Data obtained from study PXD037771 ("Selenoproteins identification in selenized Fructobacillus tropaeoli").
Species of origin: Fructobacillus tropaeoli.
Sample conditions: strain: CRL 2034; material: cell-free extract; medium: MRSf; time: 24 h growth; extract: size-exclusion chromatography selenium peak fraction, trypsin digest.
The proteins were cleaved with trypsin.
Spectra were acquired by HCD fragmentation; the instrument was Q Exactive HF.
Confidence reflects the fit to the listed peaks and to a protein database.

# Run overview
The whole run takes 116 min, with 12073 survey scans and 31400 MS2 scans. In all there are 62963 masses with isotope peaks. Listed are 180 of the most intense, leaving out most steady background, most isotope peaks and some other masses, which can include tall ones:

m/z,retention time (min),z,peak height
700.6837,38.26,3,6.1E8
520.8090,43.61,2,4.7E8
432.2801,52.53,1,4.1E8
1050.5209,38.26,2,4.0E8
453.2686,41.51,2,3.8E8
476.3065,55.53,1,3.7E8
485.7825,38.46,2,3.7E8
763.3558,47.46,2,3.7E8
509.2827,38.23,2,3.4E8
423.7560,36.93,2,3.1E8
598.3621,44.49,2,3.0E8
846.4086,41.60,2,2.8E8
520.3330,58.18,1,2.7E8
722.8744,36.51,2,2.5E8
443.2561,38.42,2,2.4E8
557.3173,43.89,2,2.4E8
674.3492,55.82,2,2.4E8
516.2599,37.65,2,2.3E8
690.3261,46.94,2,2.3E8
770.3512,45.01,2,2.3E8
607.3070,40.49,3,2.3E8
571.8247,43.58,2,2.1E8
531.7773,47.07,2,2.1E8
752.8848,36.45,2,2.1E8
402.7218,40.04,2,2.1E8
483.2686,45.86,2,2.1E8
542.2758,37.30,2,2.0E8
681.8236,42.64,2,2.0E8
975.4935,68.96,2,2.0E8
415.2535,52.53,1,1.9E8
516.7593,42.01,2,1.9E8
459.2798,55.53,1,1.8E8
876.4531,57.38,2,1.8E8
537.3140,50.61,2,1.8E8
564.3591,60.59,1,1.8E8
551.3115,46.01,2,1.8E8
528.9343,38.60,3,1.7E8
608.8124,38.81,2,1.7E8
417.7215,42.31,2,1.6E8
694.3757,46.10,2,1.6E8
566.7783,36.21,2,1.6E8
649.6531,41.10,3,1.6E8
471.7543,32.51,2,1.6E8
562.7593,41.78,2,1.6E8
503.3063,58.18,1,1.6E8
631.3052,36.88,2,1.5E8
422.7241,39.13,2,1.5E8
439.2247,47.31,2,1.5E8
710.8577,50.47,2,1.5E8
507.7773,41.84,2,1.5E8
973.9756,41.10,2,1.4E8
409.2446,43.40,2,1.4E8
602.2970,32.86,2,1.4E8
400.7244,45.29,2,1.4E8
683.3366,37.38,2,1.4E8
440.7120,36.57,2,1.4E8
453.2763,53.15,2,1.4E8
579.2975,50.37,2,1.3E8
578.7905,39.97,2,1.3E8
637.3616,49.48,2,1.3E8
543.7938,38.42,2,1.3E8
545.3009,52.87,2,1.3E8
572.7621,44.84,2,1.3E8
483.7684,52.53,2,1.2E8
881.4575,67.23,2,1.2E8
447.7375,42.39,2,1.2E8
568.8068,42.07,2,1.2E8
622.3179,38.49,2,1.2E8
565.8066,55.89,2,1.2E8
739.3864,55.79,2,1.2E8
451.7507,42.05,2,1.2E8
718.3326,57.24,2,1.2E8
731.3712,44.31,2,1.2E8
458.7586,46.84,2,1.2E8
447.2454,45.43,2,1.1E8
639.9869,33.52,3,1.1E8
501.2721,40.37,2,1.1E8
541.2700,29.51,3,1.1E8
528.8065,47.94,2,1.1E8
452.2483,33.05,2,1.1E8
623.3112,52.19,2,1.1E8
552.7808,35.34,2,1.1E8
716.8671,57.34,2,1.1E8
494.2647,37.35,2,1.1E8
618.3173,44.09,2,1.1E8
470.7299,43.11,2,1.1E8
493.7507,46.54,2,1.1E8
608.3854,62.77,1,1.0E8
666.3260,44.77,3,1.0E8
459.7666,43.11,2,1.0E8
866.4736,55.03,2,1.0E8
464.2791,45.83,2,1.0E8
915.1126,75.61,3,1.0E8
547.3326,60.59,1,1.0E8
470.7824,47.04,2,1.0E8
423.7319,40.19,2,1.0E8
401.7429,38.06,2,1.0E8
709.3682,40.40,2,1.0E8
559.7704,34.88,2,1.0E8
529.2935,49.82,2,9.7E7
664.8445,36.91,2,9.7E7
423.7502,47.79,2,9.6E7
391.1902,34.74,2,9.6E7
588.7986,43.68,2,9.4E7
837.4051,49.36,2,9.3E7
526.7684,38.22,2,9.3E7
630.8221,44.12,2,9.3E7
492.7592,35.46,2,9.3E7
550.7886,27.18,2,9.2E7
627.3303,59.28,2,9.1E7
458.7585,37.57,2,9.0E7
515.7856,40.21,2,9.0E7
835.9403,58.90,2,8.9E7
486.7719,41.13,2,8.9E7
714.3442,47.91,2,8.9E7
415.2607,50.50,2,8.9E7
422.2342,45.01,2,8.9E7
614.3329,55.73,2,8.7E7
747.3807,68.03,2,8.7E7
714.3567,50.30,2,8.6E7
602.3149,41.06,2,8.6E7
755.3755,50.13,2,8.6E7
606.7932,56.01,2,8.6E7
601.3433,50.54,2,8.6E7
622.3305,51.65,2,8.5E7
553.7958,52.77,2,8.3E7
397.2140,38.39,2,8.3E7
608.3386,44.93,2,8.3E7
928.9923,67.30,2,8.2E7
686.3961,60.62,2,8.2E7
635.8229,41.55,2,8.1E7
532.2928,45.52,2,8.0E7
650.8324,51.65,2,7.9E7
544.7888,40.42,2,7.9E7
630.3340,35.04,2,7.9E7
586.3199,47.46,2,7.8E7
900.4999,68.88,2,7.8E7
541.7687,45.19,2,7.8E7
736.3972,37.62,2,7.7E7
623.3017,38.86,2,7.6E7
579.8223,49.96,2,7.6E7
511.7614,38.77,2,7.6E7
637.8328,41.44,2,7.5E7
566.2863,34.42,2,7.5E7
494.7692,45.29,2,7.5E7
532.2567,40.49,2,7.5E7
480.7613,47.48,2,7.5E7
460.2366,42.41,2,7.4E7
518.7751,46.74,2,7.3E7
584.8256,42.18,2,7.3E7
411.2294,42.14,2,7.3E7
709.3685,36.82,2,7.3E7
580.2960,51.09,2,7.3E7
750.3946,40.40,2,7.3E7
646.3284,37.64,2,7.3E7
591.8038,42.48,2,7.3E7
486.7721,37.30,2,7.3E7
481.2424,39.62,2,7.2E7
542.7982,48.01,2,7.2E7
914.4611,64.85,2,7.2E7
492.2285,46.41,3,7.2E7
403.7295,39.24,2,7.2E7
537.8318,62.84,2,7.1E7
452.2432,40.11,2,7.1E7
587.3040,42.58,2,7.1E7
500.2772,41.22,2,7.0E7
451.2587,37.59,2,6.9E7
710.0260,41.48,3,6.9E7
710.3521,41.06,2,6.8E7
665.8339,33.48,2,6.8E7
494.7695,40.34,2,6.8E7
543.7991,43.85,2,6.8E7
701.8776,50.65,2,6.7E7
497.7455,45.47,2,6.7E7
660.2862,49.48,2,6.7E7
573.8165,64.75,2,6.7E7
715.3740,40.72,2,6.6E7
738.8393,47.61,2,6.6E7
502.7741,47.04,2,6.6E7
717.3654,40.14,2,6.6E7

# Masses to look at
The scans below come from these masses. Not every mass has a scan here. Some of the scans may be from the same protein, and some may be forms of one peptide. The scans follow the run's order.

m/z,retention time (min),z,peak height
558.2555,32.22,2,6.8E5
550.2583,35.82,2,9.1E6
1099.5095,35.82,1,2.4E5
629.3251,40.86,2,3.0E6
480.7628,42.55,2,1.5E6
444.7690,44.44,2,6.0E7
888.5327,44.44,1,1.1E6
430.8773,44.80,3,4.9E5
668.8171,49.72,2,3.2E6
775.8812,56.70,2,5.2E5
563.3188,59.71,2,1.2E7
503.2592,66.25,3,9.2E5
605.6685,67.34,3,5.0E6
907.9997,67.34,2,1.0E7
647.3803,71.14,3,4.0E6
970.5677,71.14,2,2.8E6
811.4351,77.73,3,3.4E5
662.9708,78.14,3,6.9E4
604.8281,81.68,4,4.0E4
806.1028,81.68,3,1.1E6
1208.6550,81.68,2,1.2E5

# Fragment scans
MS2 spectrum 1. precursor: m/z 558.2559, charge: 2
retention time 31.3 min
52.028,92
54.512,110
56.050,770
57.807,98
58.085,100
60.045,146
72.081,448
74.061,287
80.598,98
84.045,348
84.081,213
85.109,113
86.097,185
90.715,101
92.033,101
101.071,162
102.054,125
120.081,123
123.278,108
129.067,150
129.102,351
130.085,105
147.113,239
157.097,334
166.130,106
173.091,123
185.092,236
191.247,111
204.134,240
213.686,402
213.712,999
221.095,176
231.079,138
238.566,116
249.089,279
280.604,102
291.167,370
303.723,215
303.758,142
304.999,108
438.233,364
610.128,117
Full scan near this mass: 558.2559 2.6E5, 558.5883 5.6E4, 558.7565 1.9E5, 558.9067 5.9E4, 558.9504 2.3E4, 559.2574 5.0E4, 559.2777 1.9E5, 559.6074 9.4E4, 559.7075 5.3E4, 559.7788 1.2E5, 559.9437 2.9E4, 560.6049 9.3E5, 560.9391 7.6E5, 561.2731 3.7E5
Peptide: M(+15.99)TTAEQFSGK - 0.99
Protein: PTS_EIIC_2 domain (Does not regulate perfringolysin expression) (PfoR) (R53137_KAKDMLNK_01047, A0ABM9MWU8)
Annotated peaks:
y1 147.11
y2 204.13
y3 291.17
y4 438.23
b2 249.09
y1-H2O 129.10
y1-NH3 130.09
b2-CH4SO 185.09
b2-H2O 231.08
a2 221.10
immonium S 60.05
immonium T 74.06
immonium E-H2O 84.05
immonium K-NH3 84.08
immonium Q 101.07
immonium E 102.05
immonium F 120.08

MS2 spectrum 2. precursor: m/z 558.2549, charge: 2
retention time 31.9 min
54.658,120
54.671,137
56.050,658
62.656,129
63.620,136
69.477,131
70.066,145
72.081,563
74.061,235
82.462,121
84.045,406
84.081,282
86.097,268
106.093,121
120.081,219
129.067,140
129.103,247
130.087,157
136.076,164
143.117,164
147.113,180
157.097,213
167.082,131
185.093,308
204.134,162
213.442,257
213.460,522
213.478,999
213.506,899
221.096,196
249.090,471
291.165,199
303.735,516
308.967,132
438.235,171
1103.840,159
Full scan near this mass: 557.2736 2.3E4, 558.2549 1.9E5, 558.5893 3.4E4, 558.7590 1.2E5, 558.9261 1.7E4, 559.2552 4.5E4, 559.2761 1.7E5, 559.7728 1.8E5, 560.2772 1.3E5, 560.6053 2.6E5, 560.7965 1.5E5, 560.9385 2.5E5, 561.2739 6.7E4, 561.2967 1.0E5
The same precursor as scan 1. Shared peaks include that scan's b2, y1, y2, y3 and y4.
Peptide: M(+15.99)TTAEQFSGK - 0.99
Protein: PTS_EIIC_2 domain (Does not regulate perfringolysin expression) (PfoR) (R53137_KAKDMLNK_01047, A0ABM9MWU8)
Annotated peaks:
y1 147.11
y2 204.13
y3 291.17
y4 438.24
b2 249.09
y1-H2O 129.10
y1-NH3 130.09
b2-CH4SO 185.09
a2 221.10
immonium T 74.06
immonium E-H2O 84.05
immonium K-NH3 84.08
immonium F 120.08

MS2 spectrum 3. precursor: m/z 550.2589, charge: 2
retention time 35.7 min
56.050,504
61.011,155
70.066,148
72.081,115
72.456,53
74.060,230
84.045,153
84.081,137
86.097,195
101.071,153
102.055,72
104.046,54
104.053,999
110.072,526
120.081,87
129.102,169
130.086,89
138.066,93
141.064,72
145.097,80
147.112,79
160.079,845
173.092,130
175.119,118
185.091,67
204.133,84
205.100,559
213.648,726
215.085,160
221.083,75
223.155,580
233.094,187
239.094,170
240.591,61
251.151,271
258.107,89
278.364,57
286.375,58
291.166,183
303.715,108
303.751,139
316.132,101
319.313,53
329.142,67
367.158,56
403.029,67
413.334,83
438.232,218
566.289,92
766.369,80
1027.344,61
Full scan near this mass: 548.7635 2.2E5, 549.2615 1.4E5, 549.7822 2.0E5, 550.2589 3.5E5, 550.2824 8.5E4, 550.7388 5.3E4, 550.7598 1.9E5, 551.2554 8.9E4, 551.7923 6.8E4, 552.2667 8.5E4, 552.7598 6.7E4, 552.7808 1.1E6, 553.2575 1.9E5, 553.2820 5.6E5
Against scan 2, this peptide measures about 15.99 Da lighter. The peaks in common include scan 2's y1, y2, y3 and y4. Shifted by that mass: that scan's b2 to 233.09.
Peptide: MTTAEQFSGK - 0.99
Protein: PTS_EIIC_2 domain (Does not regulate perfringolysin expression) (PfoR) (R53137_KAKDMLNK_01047, A0ABM9MWU8)
Annotated peaks:
y1 147.11
y2 204.13
y3 291.17
y4 438.23
y5 566.29
y7 766.37
b2 233.09
y1-H2O 129.10
y1-NH3 130.09
b2-H2O 215.09
b3-H2O 316.13
a2 205.10
int(AEQ) 329.14
immonium T 74.06
immonium E-H2O 84.05
immonium K-NH3 84.08
immonium Q 101.07
immonium E 102.06
immonium M 104.05
immonium F 120.08

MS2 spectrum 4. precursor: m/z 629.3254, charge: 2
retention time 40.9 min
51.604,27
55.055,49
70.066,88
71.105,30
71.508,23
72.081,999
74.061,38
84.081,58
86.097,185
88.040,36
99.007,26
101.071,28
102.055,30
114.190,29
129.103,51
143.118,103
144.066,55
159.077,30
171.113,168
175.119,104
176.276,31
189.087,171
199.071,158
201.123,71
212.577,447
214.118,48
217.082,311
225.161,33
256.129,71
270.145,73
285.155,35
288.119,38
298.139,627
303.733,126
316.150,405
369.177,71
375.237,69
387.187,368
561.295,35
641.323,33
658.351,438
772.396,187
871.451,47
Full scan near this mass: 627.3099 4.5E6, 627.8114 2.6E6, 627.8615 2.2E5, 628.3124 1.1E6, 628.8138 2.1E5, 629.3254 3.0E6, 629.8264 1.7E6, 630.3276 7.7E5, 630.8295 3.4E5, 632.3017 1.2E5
Peptide: DTVAVNPGETVR - 0.99
Protein: Multicopper oxidase with three cupredoxin domains (Includes cell division protein FtsP and spore coat protein CotA) (SufI) (R53137_KAKDMLNK_00005, A0ABN9YHI6)
Annotated peaks:
y1 175.12
y3 375.24
y5 561.30
y6 658.35
y7 772.40
b2 217.08
b3 316.15
b4 387.19
y6-NH3 641.32
b2-H2O 199.07
b3-H2O 298.14
b4-H2O 369.18
a1 88.04
a2 189.09
int(VA-CO) 143.12
int(VA) 171.11
int(TV) 201.12
int(VN) 214.12
int(AVN) 285.16
int(GET) 288.12
immonium P 70.07
immonium V 72.08
immonium T 74.06
immonium E 102.06

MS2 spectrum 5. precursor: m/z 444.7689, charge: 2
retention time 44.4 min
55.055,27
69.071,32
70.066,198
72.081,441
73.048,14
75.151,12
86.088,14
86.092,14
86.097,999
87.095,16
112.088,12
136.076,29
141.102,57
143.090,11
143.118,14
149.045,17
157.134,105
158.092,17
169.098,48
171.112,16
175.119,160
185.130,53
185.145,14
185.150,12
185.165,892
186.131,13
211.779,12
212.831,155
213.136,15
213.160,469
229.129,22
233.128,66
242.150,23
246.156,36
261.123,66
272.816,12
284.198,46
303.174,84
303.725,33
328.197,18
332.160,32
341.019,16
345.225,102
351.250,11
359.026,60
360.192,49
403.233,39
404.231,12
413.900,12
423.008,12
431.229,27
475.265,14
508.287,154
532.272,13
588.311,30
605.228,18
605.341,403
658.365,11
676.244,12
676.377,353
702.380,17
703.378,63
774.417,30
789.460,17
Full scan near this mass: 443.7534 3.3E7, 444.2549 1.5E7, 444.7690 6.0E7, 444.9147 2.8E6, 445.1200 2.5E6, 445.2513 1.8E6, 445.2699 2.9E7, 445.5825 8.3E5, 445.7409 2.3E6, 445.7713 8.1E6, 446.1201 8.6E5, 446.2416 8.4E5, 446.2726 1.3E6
Peptide: VIAPYVAR - 0.99
Protein: PTS_EIIC_2 domain (Does not regulate perfringolysin expression) (PfoR) (R53137_KAKDMLNK_01047, A0ABM9MWU8)
Annotated peaks:
y1 175.12
y2 246.16
y3 345.23
y4 508.29
y5 605.34
y5^2 303.17
y6 676.38
y7 789.46
b2 213.16
b3 284.20
y1-NH3 158.09
y2-NH3 229.13
y3-NH3 328.20
y5-NH3 588.31
a2 185.17
int(AP-CO) 141.10
int(VA-CO) 143.12
int(IA-CO) 157.13
int(AP) 169.10
int(VA) 171.11
int(IA) 185.13
int(PY-CO) 233.13
int(PY) 261.12
int(APY) 332.16
int(PYV) 360.19
int(APYV) 431.23
immonium P 70.07
immonium V 72.08
immonium L/I 86.10
immonium R-NH3 112.09
immonium Y 136.08

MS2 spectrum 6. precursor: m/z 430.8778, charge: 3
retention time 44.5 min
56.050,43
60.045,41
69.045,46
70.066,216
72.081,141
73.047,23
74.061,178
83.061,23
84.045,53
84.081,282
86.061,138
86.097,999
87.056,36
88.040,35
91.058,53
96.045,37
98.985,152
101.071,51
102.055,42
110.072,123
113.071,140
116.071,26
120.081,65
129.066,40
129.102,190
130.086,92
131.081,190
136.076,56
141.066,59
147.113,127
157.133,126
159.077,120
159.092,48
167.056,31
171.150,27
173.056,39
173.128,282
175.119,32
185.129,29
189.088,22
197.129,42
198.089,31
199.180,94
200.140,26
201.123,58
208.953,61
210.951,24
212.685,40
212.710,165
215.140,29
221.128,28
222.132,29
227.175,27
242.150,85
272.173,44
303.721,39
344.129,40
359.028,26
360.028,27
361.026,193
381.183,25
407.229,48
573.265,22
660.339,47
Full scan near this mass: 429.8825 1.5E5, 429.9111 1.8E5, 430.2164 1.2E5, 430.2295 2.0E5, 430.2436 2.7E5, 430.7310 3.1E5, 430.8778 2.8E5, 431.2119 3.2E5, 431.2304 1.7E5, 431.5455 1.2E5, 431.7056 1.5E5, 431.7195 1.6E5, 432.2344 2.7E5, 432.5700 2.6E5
Peptide: GTGALLEHMM(+15.99)SK - 0.60; or GTGALLEHM(+15.99)MSK - 0.20
The peaks do not settle the modification site.
Protein: Cell shape-determining protein MreB (mreB, A0A3F3H0Y8), if the peptide is right
Annotated peaks for the leading candidate:
y1 147.11
y1^2 74.06
y3 381.18
b2 159.08
y1-H2O 129.10
y1-NH3 130.09
b2-H2O 141.07
b3-H2O 198.09
a2 131.08
int(GAL) 242.15
immonium S 60.05
immonium E-H2O 84.05
immonium K-NH3 84.08
immonium L/I 86.10
immonium E 102.06
immonium H 110.07

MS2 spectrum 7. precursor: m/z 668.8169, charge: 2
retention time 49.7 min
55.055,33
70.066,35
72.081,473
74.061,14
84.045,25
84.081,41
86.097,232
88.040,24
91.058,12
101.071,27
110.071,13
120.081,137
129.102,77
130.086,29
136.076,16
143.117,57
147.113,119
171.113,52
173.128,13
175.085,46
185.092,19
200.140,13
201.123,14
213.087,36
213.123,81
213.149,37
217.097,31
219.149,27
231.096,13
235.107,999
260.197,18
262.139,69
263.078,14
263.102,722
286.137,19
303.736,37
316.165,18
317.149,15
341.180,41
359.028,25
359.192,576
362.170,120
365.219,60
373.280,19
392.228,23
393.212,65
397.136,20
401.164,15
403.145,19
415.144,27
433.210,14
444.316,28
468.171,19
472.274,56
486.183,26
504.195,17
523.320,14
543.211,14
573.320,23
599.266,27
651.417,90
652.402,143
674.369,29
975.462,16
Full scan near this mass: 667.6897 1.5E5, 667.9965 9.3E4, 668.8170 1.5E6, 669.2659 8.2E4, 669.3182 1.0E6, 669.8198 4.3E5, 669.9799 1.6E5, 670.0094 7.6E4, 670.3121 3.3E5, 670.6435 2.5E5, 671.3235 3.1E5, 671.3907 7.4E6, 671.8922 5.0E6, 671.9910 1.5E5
Peptide: DFVADDTTLPDK - 0.99
Protein: Multicopper oxidase with three cupredoxin domains (Includes cell division protein FtsP and spore coat protein CotA) (SufI) (R53137_KAKDMLNK_00005, A0ABN9YHI6)
Annotated peaks:
y1 147.11
y2 262.14
y3 359.19
y4 472.27
y5 573.32
y6 674.37
y9 975.46
b2 263.10
b3 362.17
b4 433.21
y1-H2O 129.10
y1-NH3 130.09
y3-H2O 341.18
a1 88.04
a2 235.11
int(VA-CO) 143.12
int(VA) 171.11
int(PD-CO) 185.09
int(PD) 213.09
int(VAD) 286.14
int(VADD) 401.16
int(ADDT) 403.15
immonium P 70.07
immonium V 72.08
immonium T 74.06
immonium K-NH3 84.08
immonium L/I 86.10
immonium F 120.08

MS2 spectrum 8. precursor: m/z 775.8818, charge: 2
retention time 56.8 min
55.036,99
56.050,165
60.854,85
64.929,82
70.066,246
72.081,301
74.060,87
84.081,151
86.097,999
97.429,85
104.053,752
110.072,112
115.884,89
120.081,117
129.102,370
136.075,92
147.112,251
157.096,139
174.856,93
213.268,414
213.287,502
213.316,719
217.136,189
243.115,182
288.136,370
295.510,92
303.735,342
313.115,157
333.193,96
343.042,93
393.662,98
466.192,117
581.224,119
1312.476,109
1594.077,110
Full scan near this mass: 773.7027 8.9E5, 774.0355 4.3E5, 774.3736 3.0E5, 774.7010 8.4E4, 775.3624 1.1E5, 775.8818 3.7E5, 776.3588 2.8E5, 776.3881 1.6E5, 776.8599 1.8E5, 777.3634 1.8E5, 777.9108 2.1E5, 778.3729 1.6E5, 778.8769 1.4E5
Peptide: GVMLTGGGALLDGM(+15.99)DK - 0.90
Protein: Cell shape-determining protein MreB (mreB, A0A3F3H0Y8)
Annotated peaks:
y1 147.11
y4 466.19
y5 581.22
b2 157.10
b3 288.14
a2 129.10
immonium V 72.08
immonium T 74.06
immonium K-NH3 84.08
immonium L/I 86.10
immonium M 104.05

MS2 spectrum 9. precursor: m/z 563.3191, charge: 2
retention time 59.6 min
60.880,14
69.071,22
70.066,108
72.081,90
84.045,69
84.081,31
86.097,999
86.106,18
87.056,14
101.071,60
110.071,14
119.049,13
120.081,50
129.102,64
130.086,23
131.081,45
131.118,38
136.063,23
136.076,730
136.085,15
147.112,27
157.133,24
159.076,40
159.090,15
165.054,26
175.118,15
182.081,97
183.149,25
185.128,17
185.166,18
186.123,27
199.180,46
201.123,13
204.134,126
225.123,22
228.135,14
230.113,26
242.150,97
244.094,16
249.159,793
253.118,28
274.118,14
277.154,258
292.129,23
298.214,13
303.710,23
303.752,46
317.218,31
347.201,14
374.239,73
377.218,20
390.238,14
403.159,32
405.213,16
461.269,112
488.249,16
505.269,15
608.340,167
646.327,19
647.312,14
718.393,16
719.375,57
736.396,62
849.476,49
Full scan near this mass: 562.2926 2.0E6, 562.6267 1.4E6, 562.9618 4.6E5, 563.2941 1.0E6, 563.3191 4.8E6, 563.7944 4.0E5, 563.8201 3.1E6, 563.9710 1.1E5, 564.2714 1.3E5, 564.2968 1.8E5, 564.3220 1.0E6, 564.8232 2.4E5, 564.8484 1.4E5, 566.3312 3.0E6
Peptide: YIIQFSGLGK - 0.99
Protein: PTS_EIIC_2 domain (Does not regulate perfringolysin expression) (PfoR) (R53137_KAKDMLNK_01047, A0ABM9MWU8)
Annotated peaks:
y1 147.11
y2 204.13
y3 317.22
y4 374.24
y5 461.27
y6 608.34
y7 736.40
y8 849.48
b2 277.15
b3 390.24
y1-H2O 129.10
y1-NH3 130.09
y2-H2O 186.12
y7-H2O 718.39
y7-NH3 719.38
a2 249.16
int(GLG) 228.14
int(IQ) 242.15
int(FSG-H2O) 274.12
int(FSG) 292.13
int(FSGL) 405.21
immonium Q-NH3 84.05
immonium K-NH3 84.08
immonium L/I 86.10
immonium Q 101.07
immonium F 120.08
immonium Y 136.08

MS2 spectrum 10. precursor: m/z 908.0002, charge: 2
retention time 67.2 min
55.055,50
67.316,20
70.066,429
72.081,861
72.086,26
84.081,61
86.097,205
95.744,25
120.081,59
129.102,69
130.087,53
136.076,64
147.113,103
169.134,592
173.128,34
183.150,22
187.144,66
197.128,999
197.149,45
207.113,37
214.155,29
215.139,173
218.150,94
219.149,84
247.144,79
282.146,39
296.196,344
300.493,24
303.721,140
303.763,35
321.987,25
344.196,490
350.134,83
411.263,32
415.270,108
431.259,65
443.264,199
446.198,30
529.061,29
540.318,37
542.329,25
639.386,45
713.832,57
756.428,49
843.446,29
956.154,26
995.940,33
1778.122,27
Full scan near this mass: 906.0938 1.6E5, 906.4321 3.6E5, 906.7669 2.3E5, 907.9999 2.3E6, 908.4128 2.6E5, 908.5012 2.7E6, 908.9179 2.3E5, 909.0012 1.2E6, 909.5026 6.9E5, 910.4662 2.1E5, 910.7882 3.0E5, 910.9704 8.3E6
Peptide: LTVPVFVSESPLDNVAK - 0.90
Protein: Cell shape-determining protein MreB (mreB, A0A3F3H0Y8)
Annotated peaks:
y1 147.11
y2 218.15
y4 431.26
y7 756.43
y8 843.45
b2 215.14
b4 411.26
y1-H2O 129.10
y1-NH3 130.09
b2-H2O 197.13
b3-H2O 296.20
b6-H2O 639.39
a2 187.14
int(VF-CO) 219.15
int(VF) 247.14
int(PVF) 344.20
int(VPVF) 443.26
immonium P 70.07
immonium V 72.08
immonium K-NH3 84.08
immonium L/I 86.10
immonium F 120.08

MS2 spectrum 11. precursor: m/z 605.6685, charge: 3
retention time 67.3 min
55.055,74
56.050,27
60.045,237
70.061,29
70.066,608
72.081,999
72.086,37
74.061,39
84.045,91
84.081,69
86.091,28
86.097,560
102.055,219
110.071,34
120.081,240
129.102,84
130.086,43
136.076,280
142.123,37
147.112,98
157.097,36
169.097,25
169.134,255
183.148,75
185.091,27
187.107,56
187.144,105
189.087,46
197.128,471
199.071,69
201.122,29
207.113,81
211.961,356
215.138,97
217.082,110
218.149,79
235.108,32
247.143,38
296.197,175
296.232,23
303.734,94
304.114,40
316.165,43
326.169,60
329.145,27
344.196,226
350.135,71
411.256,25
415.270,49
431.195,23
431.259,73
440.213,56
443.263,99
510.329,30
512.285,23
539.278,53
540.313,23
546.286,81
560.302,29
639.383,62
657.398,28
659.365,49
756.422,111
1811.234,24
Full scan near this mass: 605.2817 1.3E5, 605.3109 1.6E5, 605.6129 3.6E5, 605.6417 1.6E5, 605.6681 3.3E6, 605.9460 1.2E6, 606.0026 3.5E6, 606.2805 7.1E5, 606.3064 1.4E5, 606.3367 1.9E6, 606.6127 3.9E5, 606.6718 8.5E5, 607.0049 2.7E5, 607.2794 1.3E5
Same neutral mass as scan 10, at another charge and at about the same time. Shared peaks include that scan's b2, b4, y1, y2, y4 and y7.
Peptide: LTVPVFVSESPLDNVAK - 0.99
Protein: Cell shape-determining protein MreB (mreB, A0A3F3H0Y8)
Annotated peaks:
y1 147.11
y1^2 74.06
y2 218.15
y4 431.26
y5 546.29
y6 659.37
y7 756.42
b2 215.14
b4 411.26
b5 510.33
b6 657.40
y1-H2O 129.10
y1-NH3 130.09
y2-NH3 201.12
b2-H2O 197.13
b3-H2O 296.20
b6-H2O 639.38
a2 187.14
int(SP-CO) 157.10
int(VS-H2O) 169.10
int(SP) 185.09
int(VS) 187.11
int(SE-CO) 189.09
int(SE-H2O) 199.07
int(SE) 217.08
int(VF) 247.14
int(SES) 304.11
int(PLD) 326.17
int(DNV) 329.15
int(PVF) 344.20
int(PLDN) 440.21
int(VPVF) 443.26
int(PLDNV) 539.28
immonium S 60.05
immonium P 70.07
immonium V 72.08
immonium E-H2O 84.05
immonium K-NH3 84.08
immonium L/I 86.10
immonium E 102.06
immonium F 120.08

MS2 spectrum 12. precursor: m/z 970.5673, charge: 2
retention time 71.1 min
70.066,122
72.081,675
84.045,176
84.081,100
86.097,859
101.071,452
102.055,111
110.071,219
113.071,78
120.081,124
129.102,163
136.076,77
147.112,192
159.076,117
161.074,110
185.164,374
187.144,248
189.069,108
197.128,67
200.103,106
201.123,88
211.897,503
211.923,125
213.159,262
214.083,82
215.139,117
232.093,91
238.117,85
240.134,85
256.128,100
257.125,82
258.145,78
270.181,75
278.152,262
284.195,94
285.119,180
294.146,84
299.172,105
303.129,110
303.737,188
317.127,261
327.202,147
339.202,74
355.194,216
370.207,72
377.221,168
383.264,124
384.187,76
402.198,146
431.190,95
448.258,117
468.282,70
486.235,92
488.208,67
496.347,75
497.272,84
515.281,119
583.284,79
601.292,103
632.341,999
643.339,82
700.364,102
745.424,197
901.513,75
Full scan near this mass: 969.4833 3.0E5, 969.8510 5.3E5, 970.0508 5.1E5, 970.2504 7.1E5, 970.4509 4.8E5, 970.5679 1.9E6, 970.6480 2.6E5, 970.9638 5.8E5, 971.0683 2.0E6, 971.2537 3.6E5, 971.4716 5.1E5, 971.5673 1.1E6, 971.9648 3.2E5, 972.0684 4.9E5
Peptide: VLSGSAQGILIGVLPSAVMK - 0.99
Protein: PTS_EIIC_2 domain (Does not regulate perfringolysin expression) (PfoR) (R53137_KAKDMLNK_01047, A0ABM9MWU8)
Annotated peaks:
y1 147.11
y2 278.15
y3 377.22
y4 448.26
y6 632.34
y7 745.42
y9 901.51
b2 213.16
b6 515.28
b7 643.34
b8 700.36
y1-H2O 129.10
b4-H2O 339.20
b6-H2O 497.27
a2 185.16
int(SA) 159.08
int(AQ) 200.10
int(LS) 201.12
int(SGS-H2O) 214.08
int(SGS) 232.09
int(PSA-H2O) 238.12
int(LSG-H2O) 240.13
int(PSA) 256.13
int(AQG) 257.13
int(LSG) 258.15
int(IGV) 270.18
int(GIL) 284.20
int(QGI) 299.17
int(SGSA) 303.13
int(PSAV) 355.19
int(AQGI) 370.21
int(LIGV) 383.26
int(PSAVM) 486.24
immonium P 70.07
immonium V 72.08
immonium Q-NH3 84.05
immonium K-NH3 84.08
immonium L/I 86.10
immonium Q 101.07

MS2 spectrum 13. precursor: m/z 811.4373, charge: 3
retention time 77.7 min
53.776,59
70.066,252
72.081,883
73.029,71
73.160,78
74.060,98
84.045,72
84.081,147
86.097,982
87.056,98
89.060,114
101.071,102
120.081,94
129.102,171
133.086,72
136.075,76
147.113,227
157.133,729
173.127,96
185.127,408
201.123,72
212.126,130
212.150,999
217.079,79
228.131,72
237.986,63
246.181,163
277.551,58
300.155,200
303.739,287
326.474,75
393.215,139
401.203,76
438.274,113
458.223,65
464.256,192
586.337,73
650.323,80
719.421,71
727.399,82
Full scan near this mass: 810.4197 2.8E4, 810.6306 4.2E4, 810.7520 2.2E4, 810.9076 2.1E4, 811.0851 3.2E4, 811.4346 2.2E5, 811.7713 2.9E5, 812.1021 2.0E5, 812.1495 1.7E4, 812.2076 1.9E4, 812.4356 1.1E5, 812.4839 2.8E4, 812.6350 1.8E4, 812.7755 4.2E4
Peptide: ALDTGVVALATVAASNSIQWAM(+15.99)VK - 0.90
Protein: PTS_EIIC_2 domain (Does not regulate perfringolysin expression) (PfoR) (R53137_KAKDMLNK_01047, A0ABM9MWU8)
Annotated peaks:
y1 147.11
y1^2 74.06
y2 246.18
y3 393.22
y4 464.26
y5 650.32
b2 185.13
b3 300.16
b4 401.20
b5 458.22
b8 727.40
y1-H2O 129.10
y5-CH4SO 586.34
a2 157.13
int(TV-CO) 173.13
int(TV) 201.12
int(DT) 217.08
immonium V 72.08
immonium Q-NH3 84.05
immonium K-NH3 84.08
immonium L/I 86.10
immonium N 87.06
immonium Q 101.07

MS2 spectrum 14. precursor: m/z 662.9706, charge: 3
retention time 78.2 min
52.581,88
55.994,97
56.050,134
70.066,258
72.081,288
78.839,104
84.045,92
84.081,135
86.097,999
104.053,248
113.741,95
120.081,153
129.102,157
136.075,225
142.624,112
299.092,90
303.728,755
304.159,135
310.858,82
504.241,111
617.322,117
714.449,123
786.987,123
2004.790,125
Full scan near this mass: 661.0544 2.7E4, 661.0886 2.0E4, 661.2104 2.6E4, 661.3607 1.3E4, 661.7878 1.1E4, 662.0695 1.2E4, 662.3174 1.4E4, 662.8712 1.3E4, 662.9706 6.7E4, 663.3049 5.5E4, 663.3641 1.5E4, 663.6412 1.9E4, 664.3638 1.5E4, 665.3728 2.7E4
Peptide: YDLMAMDTLMNALAEER - 0.60
Protein: Multicopper oxidase with three cupredoxin domains (Includes cell division protein FtsP and spore coat protein CotA) (SufI) (R53137_KAKDMLNK_00005, A0ABN9YHI6), if the peptide is right
Annotated peaks:
y2 304.16
y4 504.24
y5 617.32
immonium E-H2O 84.05
immonium L/I 86.10
immonium M 104.05
immonium Y 136.08

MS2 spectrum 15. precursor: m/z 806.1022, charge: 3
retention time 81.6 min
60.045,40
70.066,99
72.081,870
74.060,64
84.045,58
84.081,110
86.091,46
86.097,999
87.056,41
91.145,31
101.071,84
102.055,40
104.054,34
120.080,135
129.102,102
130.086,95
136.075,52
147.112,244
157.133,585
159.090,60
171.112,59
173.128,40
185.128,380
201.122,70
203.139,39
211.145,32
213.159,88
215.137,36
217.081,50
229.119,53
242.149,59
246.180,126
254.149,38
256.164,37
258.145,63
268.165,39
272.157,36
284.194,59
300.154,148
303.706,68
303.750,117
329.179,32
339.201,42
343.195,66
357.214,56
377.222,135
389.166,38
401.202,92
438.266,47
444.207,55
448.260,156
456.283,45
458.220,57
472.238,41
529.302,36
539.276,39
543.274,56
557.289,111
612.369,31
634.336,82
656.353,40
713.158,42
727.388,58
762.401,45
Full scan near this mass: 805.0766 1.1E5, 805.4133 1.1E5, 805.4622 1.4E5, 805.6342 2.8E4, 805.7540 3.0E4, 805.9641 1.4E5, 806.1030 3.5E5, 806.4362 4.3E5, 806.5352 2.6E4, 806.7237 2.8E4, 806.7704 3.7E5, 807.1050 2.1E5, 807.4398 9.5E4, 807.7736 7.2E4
Relative to scan 13, this peptide measures about 16.01 Da lighter. Recurring here: that scan's b2, b3, b4, b5, b8, y1, y1^2 and y2. Moved by the same mass: that scan's y4 to 448.26.
Peptide: ALDTGVVALATVAASNSIQWAMVK - 0.99
Protein: PTS_EIIC_2 domain (Does not regulate perfringolysin expression) (PfoR) (R53137_KAKDMLNK_01047, A0ABM9MWU8)
Annotated peaks:
y1 147.11
y1^2 74.06
y2 246.18
y3 377.22
y4 448.26
y5 634.34
y6 762.40
b2 185.13
b3 300.15
b4 401.20
b5 458.22
b6 557.29
b7 656.35
b8 727.39
y1-H2O 129.10
y1-NH3 130.09
b6-H2O 539.28
a2 157.13
a3 272.16
int(VA) 171.11
int(TV-CO) 173.13
int(TV) 201.12
int(DT) 217.08
int(LD) 229.12
int(IQ) 242.15
int(GVV) 256.16
int(TGV) 258.15
int(VAL) 284.19
int(SIQ) 329.18
int(ATVA) 343.20
int(TGVV) 357.21
int(WAM) 389.17
immonium S 60.05
immonium V 72.08
immonium Q-NH3 84.05
immonium K-NH3 84.08
immonium L/I 86.10
immonium N 87.06
immonium Q 101.07
immonium M 104.05
immonium W 159.09

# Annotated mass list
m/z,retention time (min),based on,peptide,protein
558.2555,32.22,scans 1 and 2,M(+15.99)TTAEQFSGK,PTS_EIIC_2 domain (Does not regulate perfringolysin expression) (PfoR) (A0ABM9MWU8)
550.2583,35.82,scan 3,MTTAEQFSGK,PTS_EIIC_2 domain (Does not regulate perfringolysin expression) (PfoR) (A0ABM9MWU8)
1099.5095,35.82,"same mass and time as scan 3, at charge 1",MTTAEQFSGK,PTS_EIIC_2 domain (Does not regulate perfringolysin expression) (PfoR) (A0ABM9MWU8)
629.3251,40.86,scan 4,DTVAVNPGETVR,Multicopper oxidase with three cupredoxin domains (Includes cell division protein FtsP and spore coat protein CotA) (SufI) (A0ABN9YHI6)
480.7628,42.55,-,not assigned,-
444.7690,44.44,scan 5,VIAPYVAR,PTS_EIIC_2 domain (Does not regulate perfringolysin expression) (PfoR) (A0ABM9MWU8)
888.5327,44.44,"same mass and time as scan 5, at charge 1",VIAPYVAR,PTS_EIIC_2 domain (Does not regulate perfringolysin expression) (PfoR) (A0ABM9MWU8)
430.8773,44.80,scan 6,GTGALLEHMM(+15.99)SK (uncertain),"mreB, if the peptide is right"
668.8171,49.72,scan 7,DFVADDTTLPDK,Multicopper oxidase with three cupredoxin domains (Includes cell division protein FtsP and spore coat protein CotA) (SufI) (A0ABN9YHI6)
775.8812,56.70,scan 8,GVMLTGGGALLDGM(+15.99)DK,mreB
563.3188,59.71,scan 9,YIIQFSGLGK,PTS_EIIC_2 domain (Does not regulate perfringolysin expression) (PfoR) (A0ABM9MWU8)
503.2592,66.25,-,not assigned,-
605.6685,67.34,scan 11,LTVPVFVSESPLDNVAK,mreB
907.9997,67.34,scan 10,LTVPVFVSESPLDNVAK,mreB
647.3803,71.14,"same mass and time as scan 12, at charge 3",VLSGSAQGILIGVLPSAVMK,PTS_EIIC_2 domain (Does not regulate perfringolysin expression) (PfoR) (A0ABM9MWU8)
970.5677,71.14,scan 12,VLSGSAQGILIGVLPSAVMK,PTS_EIIC_2 domain (Does not regulate perfringolysin expression) (PfoR) (A0ABM9MWU8)
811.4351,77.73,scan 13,ALDTGVVALATVAASNSIQWAM(+15.99)VK,PTS_EIIC_2 domain (Does not regulate perfringolysin expression) (PfoR) (A0ABM9MWU8)
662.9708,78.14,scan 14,YDLMAMDTLMNALAEER (uncertain),"Multicopper oxidase with three cupredoxin domains (Includes cell division protein FtsP and spore coat protein CotA) (SufI) (A0ABN9YHI6), if the peptide is right"
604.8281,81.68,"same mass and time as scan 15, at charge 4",ALDTGVVALATVAASNSIQWAMVK,PTS_EIIC_2 domain (Does not regulate perfringolysin expression) (PfoR) (A0ABM9MWU8)
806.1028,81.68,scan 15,ALDTGVVALATVAASNSIQWAMVK,PTS_EIIC_2 domain (Does not regulate perfringolysin expression) (PfoR) (A0ABM9MWU8)
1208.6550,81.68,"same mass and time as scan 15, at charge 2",ALDTGVVALATVAASNSIQWAMVK,PTS_EIIC_2 domain (Does not regulate perfringolysin expression) (PfoR) (A0ABM9MWU8)

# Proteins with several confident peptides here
- Scans 1, 2, 3, 5, 9, 12, 13 and 15: 5 peptides of PTS_EIIC_2 domain (Does not regulate perfringolysin expression) (PfoR) (R53137_KAKDMLNK_01047, A0ABM9MWU8). These scans cover residues 1-10, 22-51, 85-108 and 181-188 of its 384 residues.
- Scans 4 and 7: 2 peptides of Multicopper oxidase with three cupredoxin domains (Includes cell division protein FtsP and spore coat protein CotA) (SufI) (R53137_KAKDMLNK_00005, A0ABN9YHI6). These scans cover residues 321-332 and 425-436 of its 516 residues. Scan 14 may belong here too.
- Scans 8, 10 and 11: 2 peptides of Cell shape-determining protein MreB (mreB, A0A3F3H0Y8). These scans cover residues 277-292 and 298-314 of its 327 residues. Scan 6 may belong here too.